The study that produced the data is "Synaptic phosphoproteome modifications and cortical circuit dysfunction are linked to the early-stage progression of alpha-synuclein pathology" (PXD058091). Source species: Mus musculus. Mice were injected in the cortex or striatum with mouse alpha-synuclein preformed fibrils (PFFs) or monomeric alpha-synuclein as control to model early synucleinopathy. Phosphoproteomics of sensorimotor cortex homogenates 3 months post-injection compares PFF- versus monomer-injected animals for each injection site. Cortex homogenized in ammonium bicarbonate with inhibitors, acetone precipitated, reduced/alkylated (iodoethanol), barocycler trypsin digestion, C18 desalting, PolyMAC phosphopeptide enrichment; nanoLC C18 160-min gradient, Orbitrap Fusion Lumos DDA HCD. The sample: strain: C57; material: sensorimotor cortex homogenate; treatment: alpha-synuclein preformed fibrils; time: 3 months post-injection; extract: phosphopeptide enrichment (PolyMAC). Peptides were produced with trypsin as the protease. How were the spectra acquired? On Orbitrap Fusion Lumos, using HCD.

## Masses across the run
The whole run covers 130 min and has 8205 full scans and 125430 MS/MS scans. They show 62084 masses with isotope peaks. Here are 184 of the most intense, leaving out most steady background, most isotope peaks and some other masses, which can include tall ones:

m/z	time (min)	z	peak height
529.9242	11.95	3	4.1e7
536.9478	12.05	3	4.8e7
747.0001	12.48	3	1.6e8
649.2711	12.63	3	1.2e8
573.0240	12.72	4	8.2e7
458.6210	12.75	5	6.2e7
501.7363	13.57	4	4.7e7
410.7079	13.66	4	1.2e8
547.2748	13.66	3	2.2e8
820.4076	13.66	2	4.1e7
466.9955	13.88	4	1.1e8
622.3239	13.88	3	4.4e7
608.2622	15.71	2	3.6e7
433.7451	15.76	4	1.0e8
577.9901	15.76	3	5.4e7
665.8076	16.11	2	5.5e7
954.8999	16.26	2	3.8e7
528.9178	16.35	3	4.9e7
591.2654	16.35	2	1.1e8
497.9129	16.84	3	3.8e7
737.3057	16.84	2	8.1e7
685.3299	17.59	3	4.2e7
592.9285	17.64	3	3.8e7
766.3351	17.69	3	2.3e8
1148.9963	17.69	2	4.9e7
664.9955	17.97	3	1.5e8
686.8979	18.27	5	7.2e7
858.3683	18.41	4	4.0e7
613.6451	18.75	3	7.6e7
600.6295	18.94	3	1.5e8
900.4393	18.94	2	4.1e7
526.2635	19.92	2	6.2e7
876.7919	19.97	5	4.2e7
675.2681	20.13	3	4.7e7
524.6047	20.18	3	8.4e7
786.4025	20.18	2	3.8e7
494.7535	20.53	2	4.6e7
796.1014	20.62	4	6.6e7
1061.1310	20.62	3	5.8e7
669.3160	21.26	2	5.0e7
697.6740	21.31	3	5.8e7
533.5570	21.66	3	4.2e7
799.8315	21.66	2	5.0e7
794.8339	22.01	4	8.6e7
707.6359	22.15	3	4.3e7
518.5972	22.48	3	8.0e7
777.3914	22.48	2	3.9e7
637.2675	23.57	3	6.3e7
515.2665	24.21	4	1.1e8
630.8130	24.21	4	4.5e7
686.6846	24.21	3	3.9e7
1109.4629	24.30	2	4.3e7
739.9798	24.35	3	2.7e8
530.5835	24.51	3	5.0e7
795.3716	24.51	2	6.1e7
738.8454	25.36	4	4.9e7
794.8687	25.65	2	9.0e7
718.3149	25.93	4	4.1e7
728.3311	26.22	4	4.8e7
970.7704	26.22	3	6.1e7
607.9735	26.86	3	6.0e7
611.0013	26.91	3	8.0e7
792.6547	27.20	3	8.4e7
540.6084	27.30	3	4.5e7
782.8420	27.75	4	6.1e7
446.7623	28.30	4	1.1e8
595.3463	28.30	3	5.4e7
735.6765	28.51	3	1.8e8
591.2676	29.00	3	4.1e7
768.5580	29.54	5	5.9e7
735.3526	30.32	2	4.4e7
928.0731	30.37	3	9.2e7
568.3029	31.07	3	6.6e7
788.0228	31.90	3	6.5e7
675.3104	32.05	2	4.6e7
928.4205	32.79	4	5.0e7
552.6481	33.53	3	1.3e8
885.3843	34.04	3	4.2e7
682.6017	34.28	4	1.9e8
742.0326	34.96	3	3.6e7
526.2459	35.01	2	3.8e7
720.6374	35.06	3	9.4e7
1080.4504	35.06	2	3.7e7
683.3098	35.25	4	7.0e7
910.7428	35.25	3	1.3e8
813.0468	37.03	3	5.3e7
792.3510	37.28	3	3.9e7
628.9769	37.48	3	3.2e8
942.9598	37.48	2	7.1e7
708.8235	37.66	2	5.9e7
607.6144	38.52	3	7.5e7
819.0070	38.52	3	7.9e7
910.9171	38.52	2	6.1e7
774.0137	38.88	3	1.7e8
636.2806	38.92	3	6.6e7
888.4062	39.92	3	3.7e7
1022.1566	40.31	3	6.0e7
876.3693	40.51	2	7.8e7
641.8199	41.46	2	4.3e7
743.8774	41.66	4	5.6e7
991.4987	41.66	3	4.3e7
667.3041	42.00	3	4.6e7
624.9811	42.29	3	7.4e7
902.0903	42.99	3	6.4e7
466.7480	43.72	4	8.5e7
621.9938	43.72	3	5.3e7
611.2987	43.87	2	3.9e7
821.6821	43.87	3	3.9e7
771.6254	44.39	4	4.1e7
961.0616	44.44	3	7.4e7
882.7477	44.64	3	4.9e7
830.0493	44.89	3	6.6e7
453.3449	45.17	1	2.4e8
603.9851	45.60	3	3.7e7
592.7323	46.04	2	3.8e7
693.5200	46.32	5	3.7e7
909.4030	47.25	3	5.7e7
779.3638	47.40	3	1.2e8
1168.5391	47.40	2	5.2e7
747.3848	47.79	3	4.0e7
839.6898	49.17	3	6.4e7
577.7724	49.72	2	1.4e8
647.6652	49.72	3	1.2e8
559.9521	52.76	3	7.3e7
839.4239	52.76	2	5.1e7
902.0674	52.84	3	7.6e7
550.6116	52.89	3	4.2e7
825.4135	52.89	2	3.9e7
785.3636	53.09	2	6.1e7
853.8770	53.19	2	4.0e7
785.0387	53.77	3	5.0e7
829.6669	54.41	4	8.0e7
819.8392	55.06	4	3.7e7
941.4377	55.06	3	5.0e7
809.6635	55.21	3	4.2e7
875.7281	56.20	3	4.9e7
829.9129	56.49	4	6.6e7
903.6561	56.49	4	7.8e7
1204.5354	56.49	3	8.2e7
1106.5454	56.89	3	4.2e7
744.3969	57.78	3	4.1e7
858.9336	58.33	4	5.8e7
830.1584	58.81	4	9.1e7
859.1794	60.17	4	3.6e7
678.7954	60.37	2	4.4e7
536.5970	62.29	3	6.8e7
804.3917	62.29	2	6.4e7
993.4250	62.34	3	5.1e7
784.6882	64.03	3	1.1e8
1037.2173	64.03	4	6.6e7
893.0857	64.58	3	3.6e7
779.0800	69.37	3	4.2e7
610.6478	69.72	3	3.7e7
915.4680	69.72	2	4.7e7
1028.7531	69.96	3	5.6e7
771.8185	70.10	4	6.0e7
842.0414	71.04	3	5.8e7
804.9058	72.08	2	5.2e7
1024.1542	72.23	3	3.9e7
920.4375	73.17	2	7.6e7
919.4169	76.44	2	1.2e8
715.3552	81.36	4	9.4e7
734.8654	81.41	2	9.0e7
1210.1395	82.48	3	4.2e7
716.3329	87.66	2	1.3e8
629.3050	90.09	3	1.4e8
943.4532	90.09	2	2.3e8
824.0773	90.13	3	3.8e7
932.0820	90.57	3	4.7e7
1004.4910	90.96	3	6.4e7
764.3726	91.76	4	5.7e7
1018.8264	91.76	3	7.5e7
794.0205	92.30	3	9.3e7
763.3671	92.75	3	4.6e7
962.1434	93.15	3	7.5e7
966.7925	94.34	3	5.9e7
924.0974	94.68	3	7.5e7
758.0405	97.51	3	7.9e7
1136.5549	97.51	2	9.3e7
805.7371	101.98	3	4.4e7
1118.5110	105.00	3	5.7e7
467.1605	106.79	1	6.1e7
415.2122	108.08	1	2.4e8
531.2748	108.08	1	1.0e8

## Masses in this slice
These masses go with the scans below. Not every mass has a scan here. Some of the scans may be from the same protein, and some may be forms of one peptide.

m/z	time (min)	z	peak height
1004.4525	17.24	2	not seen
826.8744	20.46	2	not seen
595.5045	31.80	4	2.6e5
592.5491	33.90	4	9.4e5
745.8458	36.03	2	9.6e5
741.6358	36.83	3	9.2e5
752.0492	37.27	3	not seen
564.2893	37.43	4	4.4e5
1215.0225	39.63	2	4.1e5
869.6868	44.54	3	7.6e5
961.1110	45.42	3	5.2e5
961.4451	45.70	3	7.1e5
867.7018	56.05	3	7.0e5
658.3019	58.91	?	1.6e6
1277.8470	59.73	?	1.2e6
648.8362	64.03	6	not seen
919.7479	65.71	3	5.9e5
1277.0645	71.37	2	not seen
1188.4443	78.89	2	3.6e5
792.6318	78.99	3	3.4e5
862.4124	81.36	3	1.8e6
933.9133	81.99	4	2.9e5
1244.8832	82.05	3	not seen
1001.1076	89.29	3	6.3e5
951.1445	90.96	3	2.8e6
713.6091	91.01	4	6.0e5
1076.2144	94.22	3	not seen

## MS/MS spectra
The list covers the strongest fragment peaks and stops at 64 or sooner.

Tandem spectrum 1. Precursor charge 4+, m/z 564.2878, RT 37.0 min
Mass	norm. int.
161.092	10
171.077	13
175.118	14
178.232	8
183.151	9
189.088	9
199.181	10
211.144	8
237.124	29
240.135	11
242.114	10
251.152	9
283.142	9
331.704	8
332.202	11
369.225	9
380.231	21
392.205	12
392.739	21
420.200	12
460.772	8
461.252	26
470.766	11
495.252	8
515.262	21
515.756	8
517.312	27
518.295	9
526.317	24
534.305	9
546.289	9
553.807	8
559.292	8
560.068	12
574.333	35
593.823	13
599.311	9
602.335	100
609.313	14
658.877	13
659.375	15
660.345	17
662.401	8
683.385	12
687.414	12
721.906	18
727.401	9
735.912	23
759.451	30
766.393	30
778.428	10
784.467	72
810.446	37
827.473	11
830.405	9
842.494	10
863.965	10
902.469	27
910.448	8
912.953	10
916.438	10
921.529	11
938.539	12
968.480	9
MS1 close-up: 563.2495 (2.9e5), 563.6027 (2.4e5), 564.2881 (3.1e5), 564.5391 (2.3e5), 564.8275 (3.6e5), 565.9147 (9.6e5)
Rank 1: STAAVSYTNYKKT(ph)PPPVPPR
Posterior probability: 0.35
Other candidates: STAAVS(ph)YTNYKKTPPPVPPR - 0.20; STAAVSY(ph)TNYKKTPPPVPPR - 0.15; STAAVSYTNY(ph)KKTPPPVPPR - 0.10
These differ only in where the modification sits.
Source protein: Disks large-associated protein 2 (Dlgap2, Q8BJ42), if the peptide is right
Interpreted peaks for the first candidate: 161.092 is a2; 171.077 is b2-18; 175.118 is y1; 189.088 is b2; 242.114 is b3-18; 331.704 is y6^2; 369.225 is y3; 380.231 is y7^2; 662.401 is y6; 759.451 is y7; 842.494 is y8-98; 863.965 is y15-98^2; 912.953 is y15^2
Probably co-isolated: QVRPVTEKLPANHPLLTGQR, 4+, precursor 564.33. Ions: 574.333 is y5; 687.414 is y6; 784.467 is y7; 810.446 is b7; 921.529 is y8; 938.539 is b8

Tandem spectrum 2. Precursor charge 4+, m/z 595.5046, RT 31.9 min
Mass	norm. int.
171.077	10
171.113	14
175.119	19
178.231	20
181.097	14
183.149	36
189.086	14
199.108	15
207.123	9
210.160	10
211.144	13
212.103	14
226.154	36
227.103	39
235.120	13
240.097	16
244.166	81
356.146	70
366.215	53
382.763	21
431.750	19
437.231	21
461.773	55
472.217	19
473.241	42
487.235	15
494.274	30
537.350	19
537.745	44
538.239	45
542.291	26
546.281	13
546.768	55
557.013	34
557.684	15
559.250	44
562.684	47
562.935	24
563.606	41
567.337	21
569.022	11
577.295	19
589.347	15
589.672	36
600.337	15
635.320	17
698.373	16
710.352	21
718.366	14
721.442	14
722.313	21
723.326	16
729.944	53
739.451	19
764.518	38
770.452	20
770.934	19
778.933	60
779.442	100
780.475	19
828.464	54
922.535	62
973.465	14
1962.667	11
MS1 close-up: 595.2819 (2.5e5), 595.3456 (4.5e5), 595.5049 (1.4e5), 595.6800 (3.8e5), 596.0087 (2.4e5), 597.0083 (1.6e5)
Rank 1: RAEDSYT(ph)SQHTSPESEGAPHL
Posterior probability: 0.35
Other candidates: RAEDSY(ph)TSQHTSPESEGAPHL - 0.25; RAEDSYTS(ph)QHTSPESEGAPHL - 0.20; RAEDSYTSQHTS(ph)PESEGAPHL - 0.05
These differ only in where the modification sits.
Source protein: Epidermal growth factor receptor kinase substrate 8-like protein 2 (Eps8l2, Q99K30)
Interpreted peaks for the first candidate: 366.215 is y3; 472.217 is b4; 494.274 is y5; 559.250 is b5; 710.352 is y7; 722.313 is b6

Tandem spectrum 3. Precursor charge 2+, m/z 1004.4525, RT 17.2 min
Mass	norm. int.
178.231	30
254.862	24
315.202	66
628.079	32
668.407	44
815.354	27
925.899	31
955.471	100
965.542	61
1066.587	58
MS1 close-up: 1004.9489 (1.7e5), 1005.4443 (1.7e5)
Rank 1: TASEGS(ph)EAETPEAPKQPAK
Posterior probability: 0.25
Other candidates: TAS(ph)EGSEAETPEAPKQPAK - 0.20; T(ph)ASEGSEAETPEAPKQPAK - 0.10
These differ only in where the modification sits.
Source protein: La-related protein 7 (Larp7, Q05CL8), if the peptide is right
Interpreted peaks for the first candidate: 315.202 is y3; 668.407 is y6; 955.471 is prec-98^2; 965.542 is y9; 1066.587 is y10

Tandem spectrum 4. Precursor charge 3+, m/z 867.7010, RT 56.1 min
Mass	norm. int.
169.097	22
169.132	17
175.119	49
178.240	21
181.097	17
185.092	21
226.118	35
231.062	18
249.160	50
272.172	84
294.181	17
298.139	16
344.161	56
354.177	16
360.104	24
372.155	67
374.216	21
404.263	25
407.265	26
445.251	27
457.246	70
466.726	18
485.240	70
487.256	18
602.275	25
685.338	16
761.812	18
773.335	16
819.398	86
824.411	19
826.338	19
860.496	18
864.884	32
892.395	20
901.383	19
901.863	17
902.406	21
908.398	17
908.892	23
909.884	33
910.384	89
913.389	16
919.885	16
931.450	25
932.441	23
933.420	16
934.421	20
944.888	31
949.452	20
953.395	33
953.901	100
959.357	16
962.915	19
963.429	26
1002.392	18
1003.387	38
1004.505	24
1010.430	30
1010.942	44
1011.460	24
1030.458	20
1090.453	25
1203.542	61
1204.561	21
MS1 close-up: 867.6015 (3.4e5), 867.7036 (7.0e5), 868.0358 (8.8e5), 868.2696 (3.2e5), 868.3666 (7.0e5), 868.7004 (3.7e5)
Rank 1: (pyro)-QPYLLSPAES(ph)C(cam)PMDHHRC(cam)SPR
Posterior probability: 0.55
Other candidates: (pyro)-QPYLLSPAESC(cam)PMDHHRC(cam)S(ph)PR - 0.25; (pyro)-QPYLLS(ph)PAESC(cam)PMDHHRC(cam)SPR - 0.10
These differ only in where the modification sits.
Source protein: Disks large-associated protein 2 (Dlgap2, Q8BJ42)
Interpreted peaks for the first candidate: 175.119 is y1; 181.097 is a2; 272.172 is y2; 298.139 is int PAE; 344.161 is a3; 372.155 is b3; 457.246 is a4; 485.240 is b4; 909.884 is y15-98^2; 931.450 is y7-18; 949.452 is y7; 953.395 is y16-98^2; 1002.392 is y16^2

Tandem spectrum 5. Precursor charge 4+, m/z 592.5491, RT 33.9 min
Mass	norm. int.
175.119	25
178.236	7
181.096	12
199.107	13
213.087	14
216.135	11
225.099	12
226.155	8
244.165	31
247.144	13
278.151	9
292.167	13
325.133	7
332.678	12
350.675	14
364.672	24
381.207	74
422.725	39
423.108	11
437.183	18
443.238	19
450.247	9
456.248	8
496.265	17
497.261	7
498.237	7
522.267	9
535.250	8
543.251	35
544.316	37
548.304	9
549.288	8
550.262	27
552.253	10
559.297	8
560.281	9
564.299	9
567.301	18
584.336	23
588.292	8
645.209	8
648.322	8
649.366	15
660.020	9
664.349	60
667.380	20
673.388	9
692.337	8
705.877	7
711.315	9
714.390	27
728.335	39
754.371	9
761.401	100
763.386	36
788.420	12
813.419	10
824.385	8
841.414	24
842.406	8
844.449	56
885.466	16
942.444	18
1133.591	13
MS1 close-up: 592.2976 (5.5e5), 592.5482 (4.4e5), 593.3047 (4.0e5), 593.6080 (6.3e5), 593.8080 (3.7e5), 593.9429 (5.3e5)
Rank 1: KYPDSHLPTLGSKT(ph)PPASPHR at M+1
Posterior probability: 0.85
Other candidates: none in contention
Source protein: Sickle tail protein (Skt, A2AQ25)
Interpreted peaks: 175.119 is y1; 181.096 is int PT-18; 199.107 is int PT; 213.087 is int PD; 216.135 is int SK; 225.099 is int SH; 292.167 is b2; 332.678 is y6^2; 364.672 is b6^2; 381.207 is y7^2; 422.725 is y8-98^2; 456.248 is int PTLGS; 496.265 is y4; 549.288 is y5-18; 550.262 is int PDSHL; 567.301 is y5; 584.336 is int PTLGSK; 664.349 is y6; 692.337 is y19^3; 711.315 is b6-17; 714.390 is y14-98^2; 728.335 is b6; 754.371 is y14-18^2; 761.401 is y7; 763.386 is y14^2; 813.419 is a7; 824.385 is b7-17; 841.414 is b7; 844.449 is y8-98

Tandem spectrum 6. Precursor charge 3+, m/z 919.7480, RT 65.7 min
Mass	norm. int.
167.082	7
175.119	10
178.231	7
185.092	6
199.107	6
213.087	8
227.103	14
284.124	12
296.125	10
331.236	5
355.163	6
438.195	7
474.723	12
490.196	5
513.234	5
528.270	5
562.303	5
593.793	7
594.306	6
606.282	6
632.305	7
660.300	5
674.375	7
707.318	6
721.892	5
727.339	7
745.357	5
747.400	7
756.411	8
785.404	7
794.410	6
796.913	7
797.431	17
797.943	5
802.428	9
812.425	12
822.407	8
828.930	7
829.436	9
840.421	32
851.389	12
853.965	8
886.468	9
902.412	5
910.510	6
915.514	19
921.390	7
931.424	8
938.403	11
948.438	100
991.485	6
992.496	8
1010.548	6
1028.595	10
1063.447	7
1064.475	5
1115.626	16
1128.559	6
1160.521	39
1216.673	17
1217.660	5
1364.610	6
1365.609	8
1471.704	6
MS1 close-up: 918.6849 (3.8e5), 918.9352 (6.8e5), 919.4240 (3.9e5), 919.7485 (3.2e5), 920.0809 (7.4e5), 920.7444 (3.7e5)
Rank 1: EDSRGS(ph)LIPEGATGFPDPGSTSENTR
Posterior probability: 0.50
Other candidates: EDS(ph)RGSLIPEGATGFPDPGSTSENTR - 0.35
These differ only in where the modification sits.
Source protein: Dedicator of cytokinesis protein 11 (Dock11, A2AF47)
Interpreted peaks for the first candidate: 175.119 is y1; 284.124 is int PEG; 355.163 is int PEGA; 474.723 is y9^2; 513.234 is int PEGATG; 606.282 is y5; 707.318 is y6; 727.339 is b7-98; 840.421 is b8-98; 851.389 is y8; 931.424 is y9-17; 938.403 is b8; 948.438 is y9; 1063.447 is y10; 1160.521 is y11; 1364.610 is y13; 1365.609 is y13 isotope

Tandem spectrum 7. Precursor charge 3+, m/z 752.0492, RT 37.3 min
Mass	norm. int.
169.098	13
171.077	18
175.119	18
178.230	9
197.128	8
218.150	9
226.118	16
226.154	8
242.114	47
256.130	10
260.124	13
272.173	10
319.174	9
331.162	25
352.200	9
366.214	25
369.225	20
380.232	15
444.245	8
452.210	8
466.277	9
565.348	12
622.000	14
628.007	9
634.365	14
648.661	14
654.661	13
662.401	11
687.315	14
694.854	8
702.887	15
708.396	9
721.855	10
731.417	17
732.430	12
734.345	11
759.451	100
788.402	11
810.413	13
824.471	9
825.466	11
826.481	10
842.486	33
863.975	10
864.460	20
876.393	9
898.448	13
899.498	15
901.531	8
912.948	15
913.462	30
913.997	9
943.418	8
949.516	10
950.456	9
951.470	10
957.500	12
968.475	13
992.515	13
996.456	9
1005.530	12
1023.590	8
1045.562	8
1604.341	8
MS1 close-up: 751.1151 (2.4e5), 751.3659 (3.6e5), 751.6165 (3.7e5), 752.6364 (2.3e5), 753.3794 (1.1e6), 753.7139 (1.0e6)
Rank 1: STAAVSYTNYKKT(ph)PPPVPPR
Posterior probability: 0.90
Other candidates: none in contention
Source protein: Disks large-associated protein 2 (Dlgap2, Q8BJ42)
Interpreted peaks: 171.077 is b2-18; 175.119 is y1; 242.114 is b3-18; 260.124 is b3; 272.173 is y2; 331.162 is b4; 352.200 is y3-17; 369.225 is y3; 380.232 is y7^2; 565.348 is y5; 662.401 is y6; 759.451 is y7; 842.486 is y8-98; 863.975 is y15-98^2; 912.948 is y15^2

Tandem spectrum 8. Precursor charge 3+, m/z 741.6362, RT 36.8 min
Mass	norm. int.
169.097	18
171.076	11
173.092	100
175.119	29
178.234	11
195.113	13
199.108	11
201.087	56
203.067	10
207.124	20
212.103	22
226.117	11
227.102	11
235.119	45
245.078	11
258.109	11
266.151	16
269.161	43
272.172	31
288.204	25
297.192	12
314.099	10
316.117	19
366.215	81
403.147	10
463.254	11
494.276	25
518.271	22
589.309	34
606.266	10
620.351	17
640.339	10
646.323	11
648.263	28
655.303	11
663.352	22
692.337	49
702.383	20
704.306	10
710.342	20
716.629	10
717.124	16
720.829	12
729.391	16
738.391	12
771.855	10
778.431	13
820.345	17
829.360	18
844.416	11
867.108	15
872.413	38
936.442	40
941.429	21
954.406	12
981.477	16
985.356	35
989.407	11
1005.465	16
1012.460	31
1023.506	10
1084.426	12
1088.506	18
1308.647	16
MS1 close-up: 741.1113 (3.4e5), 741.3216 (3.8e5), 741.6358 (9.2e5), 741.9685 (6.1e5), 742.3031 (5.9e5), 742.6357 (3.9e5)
Rank 1: AEDSYTSQHTS(ph)PESEGAPHL
Posterior probability: 0.90
Other candidates: none in contention
Source protein: Epidermal growth factor receptor kinase substrate 8-like protein 2 (Eps8l2, Q99K30)
Interpreted peaks: 173.092 is a2; 201.087 is b2; 226.117 is int GAP; 258.109 is int EGA; 269.161 is y2; 316.117 is b3; 366.215 is y3; 403.147 is b4; 494.276 is y5; 692.337 is y7-18; 710.342 is y7; 820.345 is y15-18^2; 829.360 is y15^2; 936.442 is y9; 954.406 is y17^2; 1005.465 is y10-98

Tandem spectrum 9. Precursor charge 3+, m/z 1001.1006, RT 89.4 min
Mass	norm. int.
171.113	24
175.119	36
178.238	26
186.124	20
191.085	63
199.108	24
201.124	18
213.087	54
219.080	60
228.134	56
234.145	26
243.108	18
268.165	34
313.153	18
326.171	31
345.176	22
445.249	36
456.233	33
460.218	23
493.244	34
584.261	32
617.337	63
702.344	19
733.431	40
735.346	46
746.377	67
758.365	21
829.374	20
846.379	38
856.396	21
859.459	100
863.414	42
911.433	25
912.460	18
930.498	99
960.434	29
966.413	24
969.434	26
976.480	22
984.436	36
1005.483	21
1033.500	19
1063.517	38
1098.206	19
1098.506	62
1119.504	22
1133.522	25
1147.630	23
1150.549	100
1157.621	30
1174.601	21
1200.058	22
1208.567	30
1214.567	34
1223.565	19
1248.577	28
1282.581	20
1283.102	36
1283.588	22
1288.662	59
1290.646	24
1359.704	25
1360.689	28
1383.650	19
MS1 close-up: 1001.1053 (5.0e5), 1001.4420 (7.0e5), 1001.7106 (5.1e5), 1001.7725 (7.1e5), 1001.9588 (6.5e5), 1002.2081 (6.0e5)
Rank 1: GGLYNSMDS(ph)LDS(ph)NKAMNLALETAAAQR
Posterior probability: 0.40
Other candidates: GGLYNS(ph)MDS(ph)LDSNKAMNLALETAAAQR - 0.30; GGLYNS(ph)MDSLDS(ph)NKAMNLALETAAAQR - 0.15
These differ only in where the modification sits.
Source protein: Disks large-associated protein 2 (Dlgap2, Q8BJ42)
Interpreted peaks for the first candidate: 175.119 is y1; 228.134 is b3; 445.249 is y4; 617.337 is y6; 746.377 is y7; 859.459 is y8; 930.498 is y9; 1033.500 is y19-98^2; 1157.621 is y11; 1288.662 is y12; 1359.704 is y13

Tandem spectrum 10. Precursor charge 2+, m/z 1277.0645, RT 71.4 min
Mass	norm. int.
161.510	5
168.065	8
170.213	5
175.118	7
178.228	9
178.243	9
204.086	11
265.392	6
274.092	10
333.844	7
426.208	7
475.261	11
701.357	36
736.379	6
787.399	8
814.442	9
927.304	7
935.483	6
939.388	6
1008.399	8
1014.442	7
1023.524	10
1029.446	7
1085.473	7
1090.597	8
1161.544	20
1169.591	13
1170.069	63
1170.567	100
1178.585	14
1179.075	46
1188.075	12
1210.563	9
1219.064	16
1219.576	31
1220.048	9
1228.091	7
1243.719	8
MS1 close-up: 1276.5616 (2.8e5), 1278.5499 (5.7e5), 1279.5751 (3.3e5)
Rank 1: QNS(ph)ATERADS(ph)IEIYIPEAQTR at M+1
Posterior probability: 0.35
Other candidates: QNSAT(ph)ERADS(ph)IEIYIPEAQTR at M+1 - 0.15; QNSATERADS(ph)IEIY(ph)IPEAQTR at M+1 - 0.10; QNS(ph)AT(ph)ERADSIEIYIPEAQTR at M+1 - 0.10
These differ only in where the modification sits.
Source protein: Disks large-associated protein 2 (Dlgap2, Q8BJ42), if the peptide is right
Interpreted peaks for the first candidate: 175.118 is y1; 475.261 is y4; 701.357 is y6; 814.442 is y7; 1090.597 is y9

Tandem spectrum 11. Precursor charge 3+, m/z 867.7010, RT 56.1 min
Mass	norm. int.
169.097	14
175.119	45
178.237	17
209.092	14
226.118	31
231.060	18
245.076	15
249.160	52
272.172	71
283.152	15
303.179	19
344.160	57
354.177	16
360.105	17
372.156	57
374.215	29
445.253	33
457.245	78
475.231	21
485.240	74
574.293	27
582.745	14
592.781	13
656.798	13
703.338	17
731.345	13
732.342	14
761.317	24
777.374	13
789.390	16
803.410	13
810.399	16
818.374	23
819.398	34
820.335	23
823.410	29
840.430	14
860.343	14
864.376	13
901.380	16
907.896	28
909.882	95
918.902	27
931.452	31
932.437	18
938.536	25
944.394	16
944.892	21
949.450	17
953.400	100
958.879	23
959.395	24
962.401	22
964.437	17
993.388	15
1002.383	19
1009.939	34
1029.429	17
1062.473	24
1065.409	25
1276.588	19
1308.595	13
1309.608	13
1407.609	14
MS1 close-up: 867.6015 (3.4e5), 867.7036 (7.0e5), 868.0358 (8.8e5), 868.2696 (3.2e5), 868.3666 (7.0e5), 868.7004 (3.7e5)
Rank 1: (pyro)-QPYLLSPAES(ph)C(cam)PMDHHRC(cam)SPR
Posterior probability: 0.80
Other candidates: (pyro)-QPYLLSPAESC(cam)PMDHHRC(cam)S(ph)PR - 0.15
These differ only in where the modification sits.
Source protein: Disks large-associated protein 2 (Dlgap2, Q8BJ42)
Interpreted peaks for the first candidate: 169.097 is int PA; 175.119 is y1; 209.092 is b2; 272.172 is y2; 344.160 is a3; 372.156 is b3; 457.245 is a4; 475.231 is y7^2; 485.240 is b4; 761.317 is y12-98^2; 909.882 is y15-98^2; 949.450 is y7; 953.400 is y16-98^2; 958.879 is y15^2; 993.388 is y16-18^2; 1002.383 is y16^2; 1009.939 is y17-98^2; 1308.595 is b12-98; 1309.608 is b12-98 isotope

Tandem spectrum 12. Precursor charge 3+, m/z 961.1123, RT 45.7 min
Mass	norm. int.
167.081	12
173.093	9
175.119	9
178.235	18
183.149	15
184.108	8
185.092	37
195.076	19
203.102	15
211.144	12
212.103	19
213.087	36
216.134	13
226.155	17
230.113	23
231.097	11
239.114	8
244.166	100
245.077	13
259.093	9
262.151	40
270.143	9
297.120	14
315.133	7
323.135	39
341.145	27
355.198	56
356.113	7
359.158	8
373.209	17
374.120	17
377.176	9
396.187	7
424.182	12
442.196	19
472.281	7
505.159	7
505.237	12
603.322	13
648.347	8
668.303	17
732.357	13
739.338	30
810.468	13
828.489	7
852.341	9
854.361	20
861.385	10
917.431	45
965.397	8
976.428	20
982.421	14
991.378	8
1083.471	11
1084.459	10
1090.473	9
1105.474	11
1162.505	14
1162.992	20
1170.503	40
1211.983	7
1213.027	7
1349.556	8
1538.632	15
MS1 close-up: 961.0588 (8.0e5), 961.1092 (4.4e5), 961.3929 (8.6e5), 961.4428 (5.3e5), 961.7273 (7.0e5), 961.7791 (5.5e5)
Rank 1: TTSKPLISVT(ph)AQSSTESTQDAYQDSR
Posterior probability: 0.20
Other candidates: TTSKPLISVTAQS(ph)STESTQDAYQDSR - 0.20; TTSKPLISVTAQSS(ph)TESTQDAYQDSR - 0.15; TTSKPLIS(ph)VTAQSSTESTQDAYQDSR - 0.10
These differ only in where the modification sits.
Source protein: Disks large-associated protein 2 (Dlgap2, Q8BJ42), if the peptide is right
Interpreted peaks for the first candidate: 175.119 is y1; 185.092 is b2-18; 203.102 is b2; 262.151 is y2; 315.133 is int QDA; 377.176 is y3; 505.237 is y4; 668.303 is y5; 732.357 is b14-18^2; 739.338 is y6; 810.468 is b8-18; 828.489 is b8; 854.361 is y7; 965.397 is y8-17; 982.421 is y8; 1083.471 is y9; 1170.503 is y10

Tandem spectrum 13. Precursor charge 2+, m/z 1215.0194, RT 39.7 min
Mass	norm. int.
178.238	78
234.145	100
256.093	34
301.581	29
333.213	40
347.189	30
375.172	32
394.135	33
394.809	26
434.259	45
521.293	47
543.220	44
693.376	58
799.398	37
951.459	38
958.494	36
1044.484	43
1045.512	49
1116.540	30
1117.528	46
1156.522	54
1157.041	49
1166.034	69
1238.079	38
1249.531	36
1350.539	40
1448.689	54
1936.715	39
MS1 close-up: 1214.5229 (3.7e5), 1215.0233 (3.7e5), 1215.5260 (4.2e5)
Rank 1: S(ph)SSADFGTFSTSQSHQTASTVSK at M+1
Posterior probability: 0.30
Other candidates: SS(ph)SADFGTFSTSQSHQTASTVSK at M+1 - 0.30; SSS(ph)ADFGTFSTSQSHQTASTVSK at M+1 - 0.25
These differ only in where the modification sits.
Source protein: Arf-GAP domain and FG repeat-containing protein 1 (Agfg1, Q8K2K6)
Interpreted peaks for the first candidate: 234.145 is y2; 333.213 is y3; 434.259 is y4; 521.293 is y5; 693.376 is y7; 958.494 is y9; 1448.689 is y14

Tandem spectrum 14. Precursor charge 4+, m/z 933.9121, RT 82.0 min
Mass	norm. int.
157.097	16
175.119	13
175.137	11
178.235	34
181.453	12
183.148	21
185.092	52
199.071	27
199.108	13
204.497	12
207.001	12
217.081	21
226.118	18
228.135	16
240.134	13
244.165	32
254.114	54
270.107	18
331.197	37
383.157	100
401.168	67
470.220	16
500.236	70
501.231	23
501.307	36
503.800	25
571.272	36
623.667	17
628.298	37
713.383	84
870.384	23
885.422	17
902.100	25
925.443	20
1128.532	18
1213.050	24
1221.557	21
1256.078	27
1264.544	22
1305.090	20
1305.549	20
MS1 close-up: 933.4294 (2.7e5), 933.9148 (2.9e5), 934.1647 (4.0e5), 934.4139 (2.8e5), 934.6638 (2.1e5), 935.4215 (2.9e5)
Rank 1: (ac)-AASEVAGLGAGT(ph)PSPSESSALC(cam)ASKSDES(ph)LPDGLSPK
Posterior probability: 0.15
Other candidates: (ac)-AASEVAGLGAGTPS(ph)PSESSALC(cam)ASKSDES(ph)LPDGLSPK - 0.15; (ac)-AASEVAGLGAGT(ph)PSPSESSALC(cam)ASKS(ph)DESLPDGLSPK - 0.05; (ac)-AASEVAGLGAGTPS(ph)PSESSALC(cam)ASKS(ph)DESLPDGLSPK - 0.05
These differ only in where the modification sits.
Source protein: RING finger protein 214 (Rnf214, Q8BFU3), if the peptide is right
Interpreted peaks for the first candidate: 157.097 is a2; 185.092 is b2; 199.071 is int SE-18; 217.081 is int SE; 228.135 is int VAG; 244.165 is y2; 254.114 is b3-18; 270.107 is int PDG; 331.197 is y3; 383.157 is b4-18; 401.168 is b4; 500.236 is b5; 501.307 is y5; 571.272 is b6; 628.298 is b7; 713.383 is y7

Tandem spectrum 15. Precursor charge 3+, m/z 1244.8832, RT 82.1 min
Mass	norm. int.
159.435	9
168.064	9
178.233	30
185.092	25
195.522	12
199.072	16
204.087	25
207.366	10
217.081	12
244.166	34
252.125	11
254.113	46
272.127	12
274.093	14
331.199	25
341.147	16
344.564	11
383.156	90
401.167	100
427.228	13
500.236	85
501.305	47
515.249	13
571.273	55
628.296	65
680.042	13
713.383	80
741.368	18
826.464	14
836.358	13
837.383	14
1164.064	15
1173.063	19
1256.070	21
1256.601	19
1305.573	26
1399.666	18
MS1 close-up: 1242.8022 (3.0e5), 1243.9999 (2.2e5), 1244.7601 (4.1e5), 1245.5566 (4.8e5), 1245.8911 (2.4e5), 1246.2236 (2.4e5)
Rank 1: (ac)-AASEVAGLGAGTPS(ph)PSESSALC(cam)ASKS(ph)DESLPDGLSPK
Posterior probability: 0.10
Other candidates: (ac)-AASEVAGLGAGTPS(ph)PSESSALC(cam)ASKSDES(ph)LPDGLSPK - 0.05; (ac)-AASEVAGLGAGT(ph)PS(ph)PSESSALC(cam)ASKSDESLPDGLSPK - 0.05; (ac)-AASEVAGLGAGTPS(ph)PSESSALC(cam)AS(ph)KSDESLPDGLSPK - 0.05
These differ only in where the modification sits.
Source protein: RING finger protein 214 (Rnf214, Q8BFU3), if the peptide is right
Interpreted peaks for the first candidate: 185.092 is b2; 199.072 is int SE-18; 217.081 is int SE; 244.166 is y2; 254.113 is b3-18; 272.127 is b3; 331.199 is y3; 383.156 is b4-18; 401.167 is b4; 500.236 is b5; 501.305 is y5; 571.273 is b6; 628.296 is b7; 713.383 is y7; 741.368 is b8; 826.464 is y8; 1256.070 is y24-98^2

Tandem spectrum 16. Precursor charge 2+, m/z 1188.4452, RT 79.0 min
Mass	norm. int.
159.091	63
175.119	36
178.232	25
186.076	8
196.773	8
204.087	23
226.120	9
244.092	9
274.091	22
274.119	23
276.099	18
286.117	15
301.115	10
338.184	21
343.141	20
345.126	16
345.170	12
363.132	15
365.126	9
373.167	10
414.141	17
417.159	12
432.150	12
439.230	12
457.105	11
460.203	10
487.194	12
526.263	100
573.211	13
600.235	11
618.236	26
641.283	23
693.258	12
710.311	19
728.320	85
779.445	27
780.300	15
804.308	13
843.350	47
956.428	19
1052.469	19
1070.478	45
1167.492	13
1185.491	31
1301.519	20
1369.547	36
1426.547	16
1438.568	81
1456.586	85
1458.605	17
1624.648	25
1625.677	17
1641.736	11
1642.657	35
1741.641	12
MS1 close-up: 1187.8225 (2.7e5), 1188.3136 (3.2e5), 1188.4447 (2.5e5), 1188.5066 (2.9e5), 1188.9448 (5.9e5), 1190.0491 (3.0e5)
Rank 1: SGMSSWWSS(ph)DDNLDSDSTYR
Posterior probability: 0.95
Other candidates: none in contention
Source protein: Disks large-associated protein 2 (Dlgap2, Q8BJ42)
Interpreted peaks: 159.091 is imm. W; 175.119 is y1; 274.119 is int SW; 276.099 is b3; 338.184 is y2; 345.126 is b4-18; 345.170 is int WW-28; 363.132 is b4; 373.167 is int WW; 432.150 is b5-18; 439.230 is y3; 526.263 is y4; 618.236 is b6-18; 641.283 is y5; 710.311 is y6-18; 728.320 is y6; 804.308 is b7-18; 843.350 is y7; 956.428 is y8; 1052.469 is y9-18; 1070.478 is y9; 1167.492 is y10-18; 1185.491 is y10; 1369.547 is y12-98; 1456.586 is y13-98; 1642.657 is y14-98

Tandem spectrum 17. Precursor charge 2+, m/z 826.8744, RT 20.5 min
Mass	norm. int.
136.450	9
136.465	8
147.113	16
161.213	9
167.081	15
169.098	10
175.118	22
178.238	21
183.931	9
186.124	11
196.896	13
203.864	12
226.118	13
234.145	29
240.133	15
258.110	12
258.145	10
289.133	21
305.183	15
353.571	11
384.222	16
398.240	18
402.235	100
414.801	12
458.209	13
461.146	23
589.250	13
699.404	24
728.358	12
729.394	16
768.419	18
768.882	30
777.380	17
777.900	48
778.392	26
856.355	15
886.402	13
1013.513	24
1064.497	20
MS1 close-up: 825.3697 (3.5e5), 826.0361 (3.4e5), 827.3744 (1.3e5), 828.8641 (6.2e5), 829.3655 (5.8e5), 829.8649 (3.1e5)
Rank 1: AGGDC(cam)KPTS(ph)PSLPASK
Posterior probability: 0.95
Other candidates: AGGDC(cam)KPT(ph)SPSLPASK - 0.05
These differ only in where the modification sits.
Source protein: Sickle tail protein (Skt, A2AQ25)
Interpreted peaks for the first candidate: 147.113 is y1; 234.145 is y2; 305.183 is y3; 384.222 is y4-18; 402.235 is y4; 461.146 is b5; 699.404 is y7; 768.419 is y8-98; 856.355 is b9-98; 1064.497 is y10

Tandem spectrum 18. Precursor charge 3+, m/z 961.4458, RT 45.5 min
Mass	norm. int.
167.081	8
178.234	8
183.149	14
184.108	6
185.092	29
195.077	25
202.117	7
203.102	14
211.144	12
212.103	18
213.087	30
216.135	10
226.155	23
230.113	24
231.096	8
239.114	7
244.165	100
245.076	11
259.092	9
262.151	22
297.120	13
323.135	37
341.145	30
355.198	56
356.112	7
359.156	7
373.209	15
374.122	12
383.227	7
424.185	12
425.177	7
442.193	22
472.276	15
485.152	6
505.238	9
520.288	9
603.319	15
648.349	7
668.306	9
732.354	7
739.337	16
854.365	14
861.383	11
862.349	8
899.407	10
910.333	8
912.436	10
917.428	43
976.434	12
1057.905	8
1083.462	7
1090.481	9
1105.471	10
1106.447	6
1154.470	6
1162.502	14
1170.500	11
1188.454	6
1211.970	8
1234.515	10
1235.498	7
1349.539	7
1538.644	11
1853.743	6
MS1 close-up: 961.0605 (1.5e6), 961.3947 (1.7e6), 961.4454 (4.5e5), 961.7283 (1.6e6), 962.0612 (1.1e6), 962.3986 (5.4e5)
Rank 1: TTSKPLIS(ph)VTAQSSTESTQDAYQDSR at M+1
Posterior probability: 0.25
Other candidates: TTS(ph)KPLISVTAQSSTESTQDAYQDSR at M+1 - 0.15; T(ph)TSKPLISVTAQSSTESTQDAYQDSR at M+1 - 0.10; TTSKPLISVTAQS(ph)STESTQDAYQDSR at M+1 - 0.10
These differ only in where the modification sits.
Source protein: Disks large-associated protein 2 (Dlgap2, Q8BJ42), if the peptide is right
Interpreted peaks for the first candidate: 185.092 is b2-18; 203.102 is b2; 262.151 is y2; 505.238 is y4; 668.306 is y5; 732.354 is b14-18^2; 739.337 is y6; 854.365 is y7; 1083.462 is y9; 1170.500 is y10

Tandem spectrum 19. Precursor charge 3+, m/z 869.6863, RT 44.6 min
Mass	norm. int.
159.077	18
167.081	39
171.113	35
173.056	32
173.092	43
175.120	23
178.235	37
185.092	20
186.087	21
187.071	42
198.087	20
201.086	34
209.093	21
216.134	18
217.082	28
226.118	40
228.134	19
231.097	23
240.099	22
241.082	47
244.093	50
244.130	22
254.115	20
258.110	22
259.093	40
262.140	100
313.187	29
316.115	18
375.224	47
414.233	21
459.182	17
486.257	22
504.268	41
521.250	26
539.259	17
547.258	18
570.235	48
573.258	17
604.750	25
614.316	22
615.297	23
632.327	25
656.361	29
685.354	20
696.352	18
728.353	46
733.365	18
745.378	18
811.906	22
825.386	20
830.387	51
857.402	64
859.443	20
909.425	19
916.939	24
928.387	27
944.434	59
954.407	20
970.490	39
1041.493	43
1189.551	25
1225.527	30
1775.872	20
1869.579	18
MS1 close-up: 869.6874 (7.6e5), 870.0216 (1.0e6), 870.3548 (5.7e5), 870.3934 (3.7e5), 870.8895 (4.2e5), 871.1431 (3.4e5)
Rank 1: GDAAGDKLELSEDS(ph)PNS(ph)EQELDK
Posterior probability: 0.85
Other candidates: GDAAGDKLELS(ph)EDSPNS(ph)EQELDK - 0.10
These differ only in where the modification sits.
Source protein: Sickle tail protein (Skt, A2AQ25)
Interpreted peaks for the first candidate: 159.077 is int DA-28; 173.056 is b2; 187.071 is int DA; 217.082 is int SE; 240.099 is int EQ-18; 244.093 is b3; 244.130 is y2-18; 258.110 is int EQ; 262.140 is y2; 375.224 is y3; 414.233 is int GDKL; 486.257 is y4-18; 504.268 is y4; 521.250 is y9-98^2; 570.235 is y9^2; 604.750 is y10-98^2; 614.316 is y5-18; 615.297 is y5-17; 632.327 is y5; 728.353 is b8; 830.387 is y7-98; 857.402 is b9; 944.434 is y8-98; 970.490 is b10; 1041.493 is y9-98

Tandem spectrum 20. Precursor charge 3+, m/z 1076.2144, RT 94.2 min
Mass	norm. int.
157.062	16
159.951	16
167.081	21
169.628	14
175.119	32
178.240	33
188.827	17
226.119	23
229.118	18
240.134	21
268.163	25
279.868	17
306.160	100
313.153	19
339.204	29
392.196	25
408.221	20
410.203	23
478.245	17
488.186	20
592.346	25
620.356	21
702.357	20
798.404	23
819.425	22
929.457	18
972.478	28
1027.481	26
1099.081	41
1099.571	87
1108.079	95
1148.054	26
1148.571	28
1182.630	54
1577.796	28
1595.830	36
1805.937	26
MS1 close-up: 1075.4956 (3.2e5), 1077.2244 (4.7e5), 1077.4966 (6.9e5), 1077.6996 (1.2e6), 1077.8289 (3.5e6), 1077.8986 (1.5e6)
Rank 1: VLGSVEFSLPPS(ph)QPLPAGTSPIHTSLLDMR
Posterior probability: 0.70
Other candidates: VLGS(ph)VEFSLPPSQPLPAGTSPIHTSLLDMR - 0.05; VLGSVEFS(ph)LPPSQPLPAGTSPIHTSLLDMR - 0.05
These differ only in where the modification sits.
Source protein: Sickle tail protein (Skt, A2AQ25)
Interpreted peaks for the first candidate: 175.119 is y1; 226.119 is int QP; 229.118 is int VE; 306.160 is y2; 339.204 is b4-18; 478.245 is y8-17^2; 798.404 is y15^2; 819.425 is b8; 972.478 is y8; 1099.081 is y21-98^2; 1148.054 is y21^2; 1182.630 is y10; 1577.796 is y15-18; 1595.830 is y15; 1805.937 is y17

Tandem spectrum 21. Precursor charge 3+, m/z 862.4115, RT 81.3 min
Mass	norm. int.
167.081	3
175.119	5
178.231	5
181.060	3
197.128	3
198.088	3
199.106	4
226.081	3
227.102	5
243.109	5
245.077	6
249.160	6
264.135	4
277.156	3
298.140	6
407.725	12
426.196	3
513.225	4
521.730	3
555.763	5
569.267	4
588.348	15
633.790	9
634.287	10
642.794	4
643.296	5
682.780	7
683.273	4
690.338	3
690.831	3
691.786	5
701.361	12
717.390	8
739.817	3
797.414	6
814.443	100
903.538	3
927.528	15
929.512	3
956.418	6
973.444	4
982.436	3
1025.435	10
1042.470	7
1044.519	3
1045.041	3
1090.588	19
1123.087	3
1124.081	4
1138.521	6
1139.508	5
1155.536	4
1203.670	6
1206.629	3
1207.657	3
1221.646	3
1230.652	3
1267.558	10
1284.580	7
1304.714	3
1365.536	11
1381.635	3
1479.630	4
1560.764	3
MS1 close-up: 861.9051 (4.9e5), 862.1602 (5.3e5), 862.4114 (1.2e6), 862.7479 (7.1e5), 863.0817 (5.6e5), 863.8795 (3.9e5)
Rank 1: QNSATERADS(ph)IEIYIPEAQTRL
Posterior probability: 0.85
Other candidates: none in contention
Source protein: Disks large-associated protein 2 (Dlgap2, Q8BJ42)
Interpreted peaks: 199.106 is int PE-28; 226.081 is b2-17; 227.102 is int PE; 243.109 is b2; 249.160 is int IY-28; 277.156 is int IY; 298.140 is int PEA; 407.725 is y7^2; 426.196 is int PEAQ; 521.730 is b10-98^2; 588.348 is y5; 642.794 is b12-98^2; 643.296 is b12-98^2 isotope; 682.780 is b12-18^2; 683.273 is b12-17^2; 691.786 is b12^2; 717.390 is y6; 739.817 is b13-17^2; 797.414 is y7-17; 814.443 is y7; 927.528 is y8; 973.444 is b9; 1090.588 is y9; 1123.087 is y20-98^2; 1155.536 is b11-98; 1203.670 is y10; 1284.580 is b12-98; 1365.536 is b12-17

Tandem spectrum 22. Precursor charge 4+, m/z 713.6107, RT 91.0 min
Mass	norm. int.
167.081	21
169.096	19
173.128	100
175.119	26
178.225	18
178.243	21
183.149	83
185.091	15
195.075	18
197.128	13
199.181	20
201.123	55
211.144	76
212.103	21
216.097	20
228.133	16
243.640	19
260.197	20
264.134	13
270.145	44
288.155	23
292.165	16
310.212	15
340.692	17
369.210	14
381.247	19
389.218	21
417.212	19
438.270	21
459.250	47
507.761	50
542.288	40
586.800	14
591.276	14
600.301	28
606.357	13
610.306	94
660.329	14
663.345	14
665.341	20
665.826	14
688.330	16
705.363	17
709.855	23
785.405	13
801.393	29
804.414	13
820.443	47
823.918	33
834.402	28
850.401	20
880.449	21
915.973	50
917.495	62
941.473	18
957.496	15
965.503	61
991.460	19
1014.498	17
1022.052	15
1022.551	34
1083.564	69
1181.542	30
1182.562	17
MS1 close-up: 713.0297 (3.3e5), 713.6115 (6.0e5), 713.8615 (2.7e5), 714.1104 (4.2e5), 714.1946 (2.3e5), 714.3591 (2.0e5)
Rank 1: SLSFPILNPALSQSSQPS(ph)PPLPGSHGR
Posterior probability: 0.90
Other candidates: none in contention
Source protein: RING finger protein 214 (Rnf214, Q8BFU3)
Interpreted peaks: 173.128 is a2; 175.119 is y1; 201.123 is b2; 270.145 is b3-18; 288.155 is b3; 369.210 is int PALS; 417.212 is b4-18; 438.270 is int PILN; 459.250 is y9^2; 542.288 is y11-98^2; 591.276 is y11^2; 606.357 is int PILNPA; 610.306 is y6; 820.443 is y8; 917.495 is y9; 941.473 is y19-98^2; 1083.564 is y11-98; 1181.542 is y11

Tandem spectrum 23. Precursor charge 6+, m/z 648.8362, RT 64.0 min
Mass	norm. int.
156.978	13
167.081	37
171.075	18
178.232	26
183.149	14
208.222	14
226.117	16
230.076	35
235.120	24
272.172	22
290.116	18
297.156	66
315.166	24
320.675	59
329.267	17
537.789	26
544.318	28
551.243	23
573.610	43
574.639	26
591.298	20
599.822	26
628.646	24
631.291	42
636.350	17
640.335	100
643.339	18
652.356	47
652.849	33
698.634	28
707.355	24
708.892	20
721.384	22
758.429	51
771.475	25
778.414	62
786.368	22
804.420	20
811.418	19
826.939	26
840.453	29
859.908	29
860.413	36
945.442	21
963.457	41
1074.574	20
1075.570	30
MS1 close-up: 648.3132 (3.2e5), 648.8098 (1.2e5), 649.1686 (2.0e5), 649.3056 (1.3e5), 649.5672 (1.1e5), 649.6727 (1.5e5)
Rank 1: GDGLVAPRPGS(ph)VAHPPHVIPNSPPSTPVPHSLPPSPSR
Posterior probability: 0.40
Other candidates: GDGLVAPRPGSVAHPPHVIPNS(ph)PPSTPVPHSLPPSPSR - 0.20
These differ only in where the modification sits.
Source protein: Sickle tail protein (Skt, A2AQ25), if the peptide is right
Interpreted peaks for the first candidate: 230.076 is b3; 320.675 is y6^2; 537.789 is y10^2; 640.335 is y6; 721.384 is y14-17^2; 778.414 is y15^2; 786.368 is b16-17^2; 826.939 is y16^2; 840.453 is y8; 1074.574 is y10

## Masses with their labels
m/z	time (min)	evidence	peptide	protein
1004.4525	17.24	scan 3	TASEGS(ph)EAETPEAPKQPAK (only a guess)	Larp7, if the peptide is right
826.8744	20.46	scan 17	AGGDC(cam)KPTS(ph)PSLPASK (site uncertain)	Skt
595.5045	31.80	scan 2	RAEDSYT(ph)SQHTSPESEGAPHL (site uncertain)	Eps8l2
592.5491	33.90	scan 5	KYPDSHLPTLGSKT(ph)PPASPHR at M+1	Skt
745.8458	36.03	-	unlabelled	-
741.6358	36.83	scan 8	AEDSYTSQHTS(ph)PESEGAPHL	Eps8l2
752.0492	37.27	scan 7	STAAVSYTNYKKT(ph)PPPVPPR	Dlgap2
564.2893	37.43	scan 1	STAAVSYTNYKKT(ph)PPPVPPR (only a guess)	Dlgap2, if the peptide is right
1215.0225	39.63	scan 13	S(ph)SSADFGTFSTSQSHQTASTVSK at M+1 (site uncertain)	Agfg1
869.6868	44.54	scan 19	GDAAGDKLELSEDS(ph)PNS(ph)EQELDK (site uncertain)	Skt
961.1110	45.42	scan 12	TTSKPLISVT(ph)AQSSTESTQDAYQDSR (only a guess)	Dlgap2, if the peptide is right
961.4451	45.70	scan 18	TTSKPLIS(ph)VTAQSSTESTQDAYQDSR at M+1 (only a guess)	Dlgap2, if the peptide is right
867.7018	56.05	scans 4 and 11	(pyro)-QPYLLSPAES(ph)C(cam)PMDHHRC(cam)SPR (site uncertain)	Dlgap2
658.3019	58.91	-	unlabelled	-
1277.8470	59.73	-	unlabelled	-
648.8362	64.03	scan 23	GDGLVAPRPGS(ph)VAHPPHVIPNSPPSTPVPHSLPPSPSR (only a guess)	Skt, if the peptide is right
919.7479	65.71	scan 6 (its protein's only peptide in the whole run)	EDSRGS(ph)LIPEGATGFPDPGSTSENTR (site uncertain)	Dock11 (rests on one peptide)
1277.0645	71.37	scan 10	QNS(ph)ATERADS(ph)IEIYIPEAQTR at M+1 (only a guess)	Dlgap2, if the peptide is right
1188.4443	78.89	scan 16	SGMSSWWSS(ph)DDNLDSDSTYR	Dlgap2
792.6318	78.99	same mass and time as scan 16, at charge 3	SGMSSWWSS(ph)DDNLDSDSTYR	Dlgap2
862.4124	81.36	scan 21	QNSATERADS(ph)IEIYIPEAQTRL	Dlgap2
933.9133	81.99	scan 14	(ac)-AASEVAGLGAGT(ph)PSPSESSALC(cam)ASKSDES(ph)LPDGLSPK (only a guess)	Rnf214, if the peptide is right
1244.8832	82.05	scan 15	(ac)-AASEVAGLGAGTPS(ph)PSESSALC(cam)ASKS(ph)DESLPDGLSPK (only a guess)	Rnf214, if the peptide is right
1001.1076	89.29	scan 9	GGLYNSMDS(ph)LDS(ph)NKAMNLALETAAAQR (site uncertain)	Dlgap2
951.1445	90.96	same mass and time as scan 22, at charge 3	SLSFPILNPALSQSSQPS(ph)PPLPGSHGR	Rnf214
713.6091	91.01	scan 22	SLSFPILNPALSQSSQPS(ph)PPLPGSHGR	Rnf214
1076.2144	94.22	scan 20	VLGSVEFSLPPS(ph)QPLPAGTSPIHTSLLDMR (site uncertain)	Skt

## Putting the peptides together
- Scans 2 and 8: 2 peptides of Epidermal growth factor receptor kinase substrate 8-like protein 2 (Eps8l2, Q99K30). These scans cover residues 709-729 of its 729 residues.
- Scans 4, 7, 9, 11, 16 and 21: 5 peptides of Disks large-associated protein 2 (Dlgap2, Q8BJ42). These scans cover residues 121-141, 294-313, 604-623, 662-688 and 1038-1059 of its 1059 residues. Scans 1, 10, 12 and 18 may belong here too.
- Scans 5, 17, 19 and 20: 4 peptides of Sickle tail protein (Skt, A2AQ25). These scans cover residues 457-477, 621-650, 1022-1044 and 1788-1803 of its 1946 residues. Scan 23 may belong here too.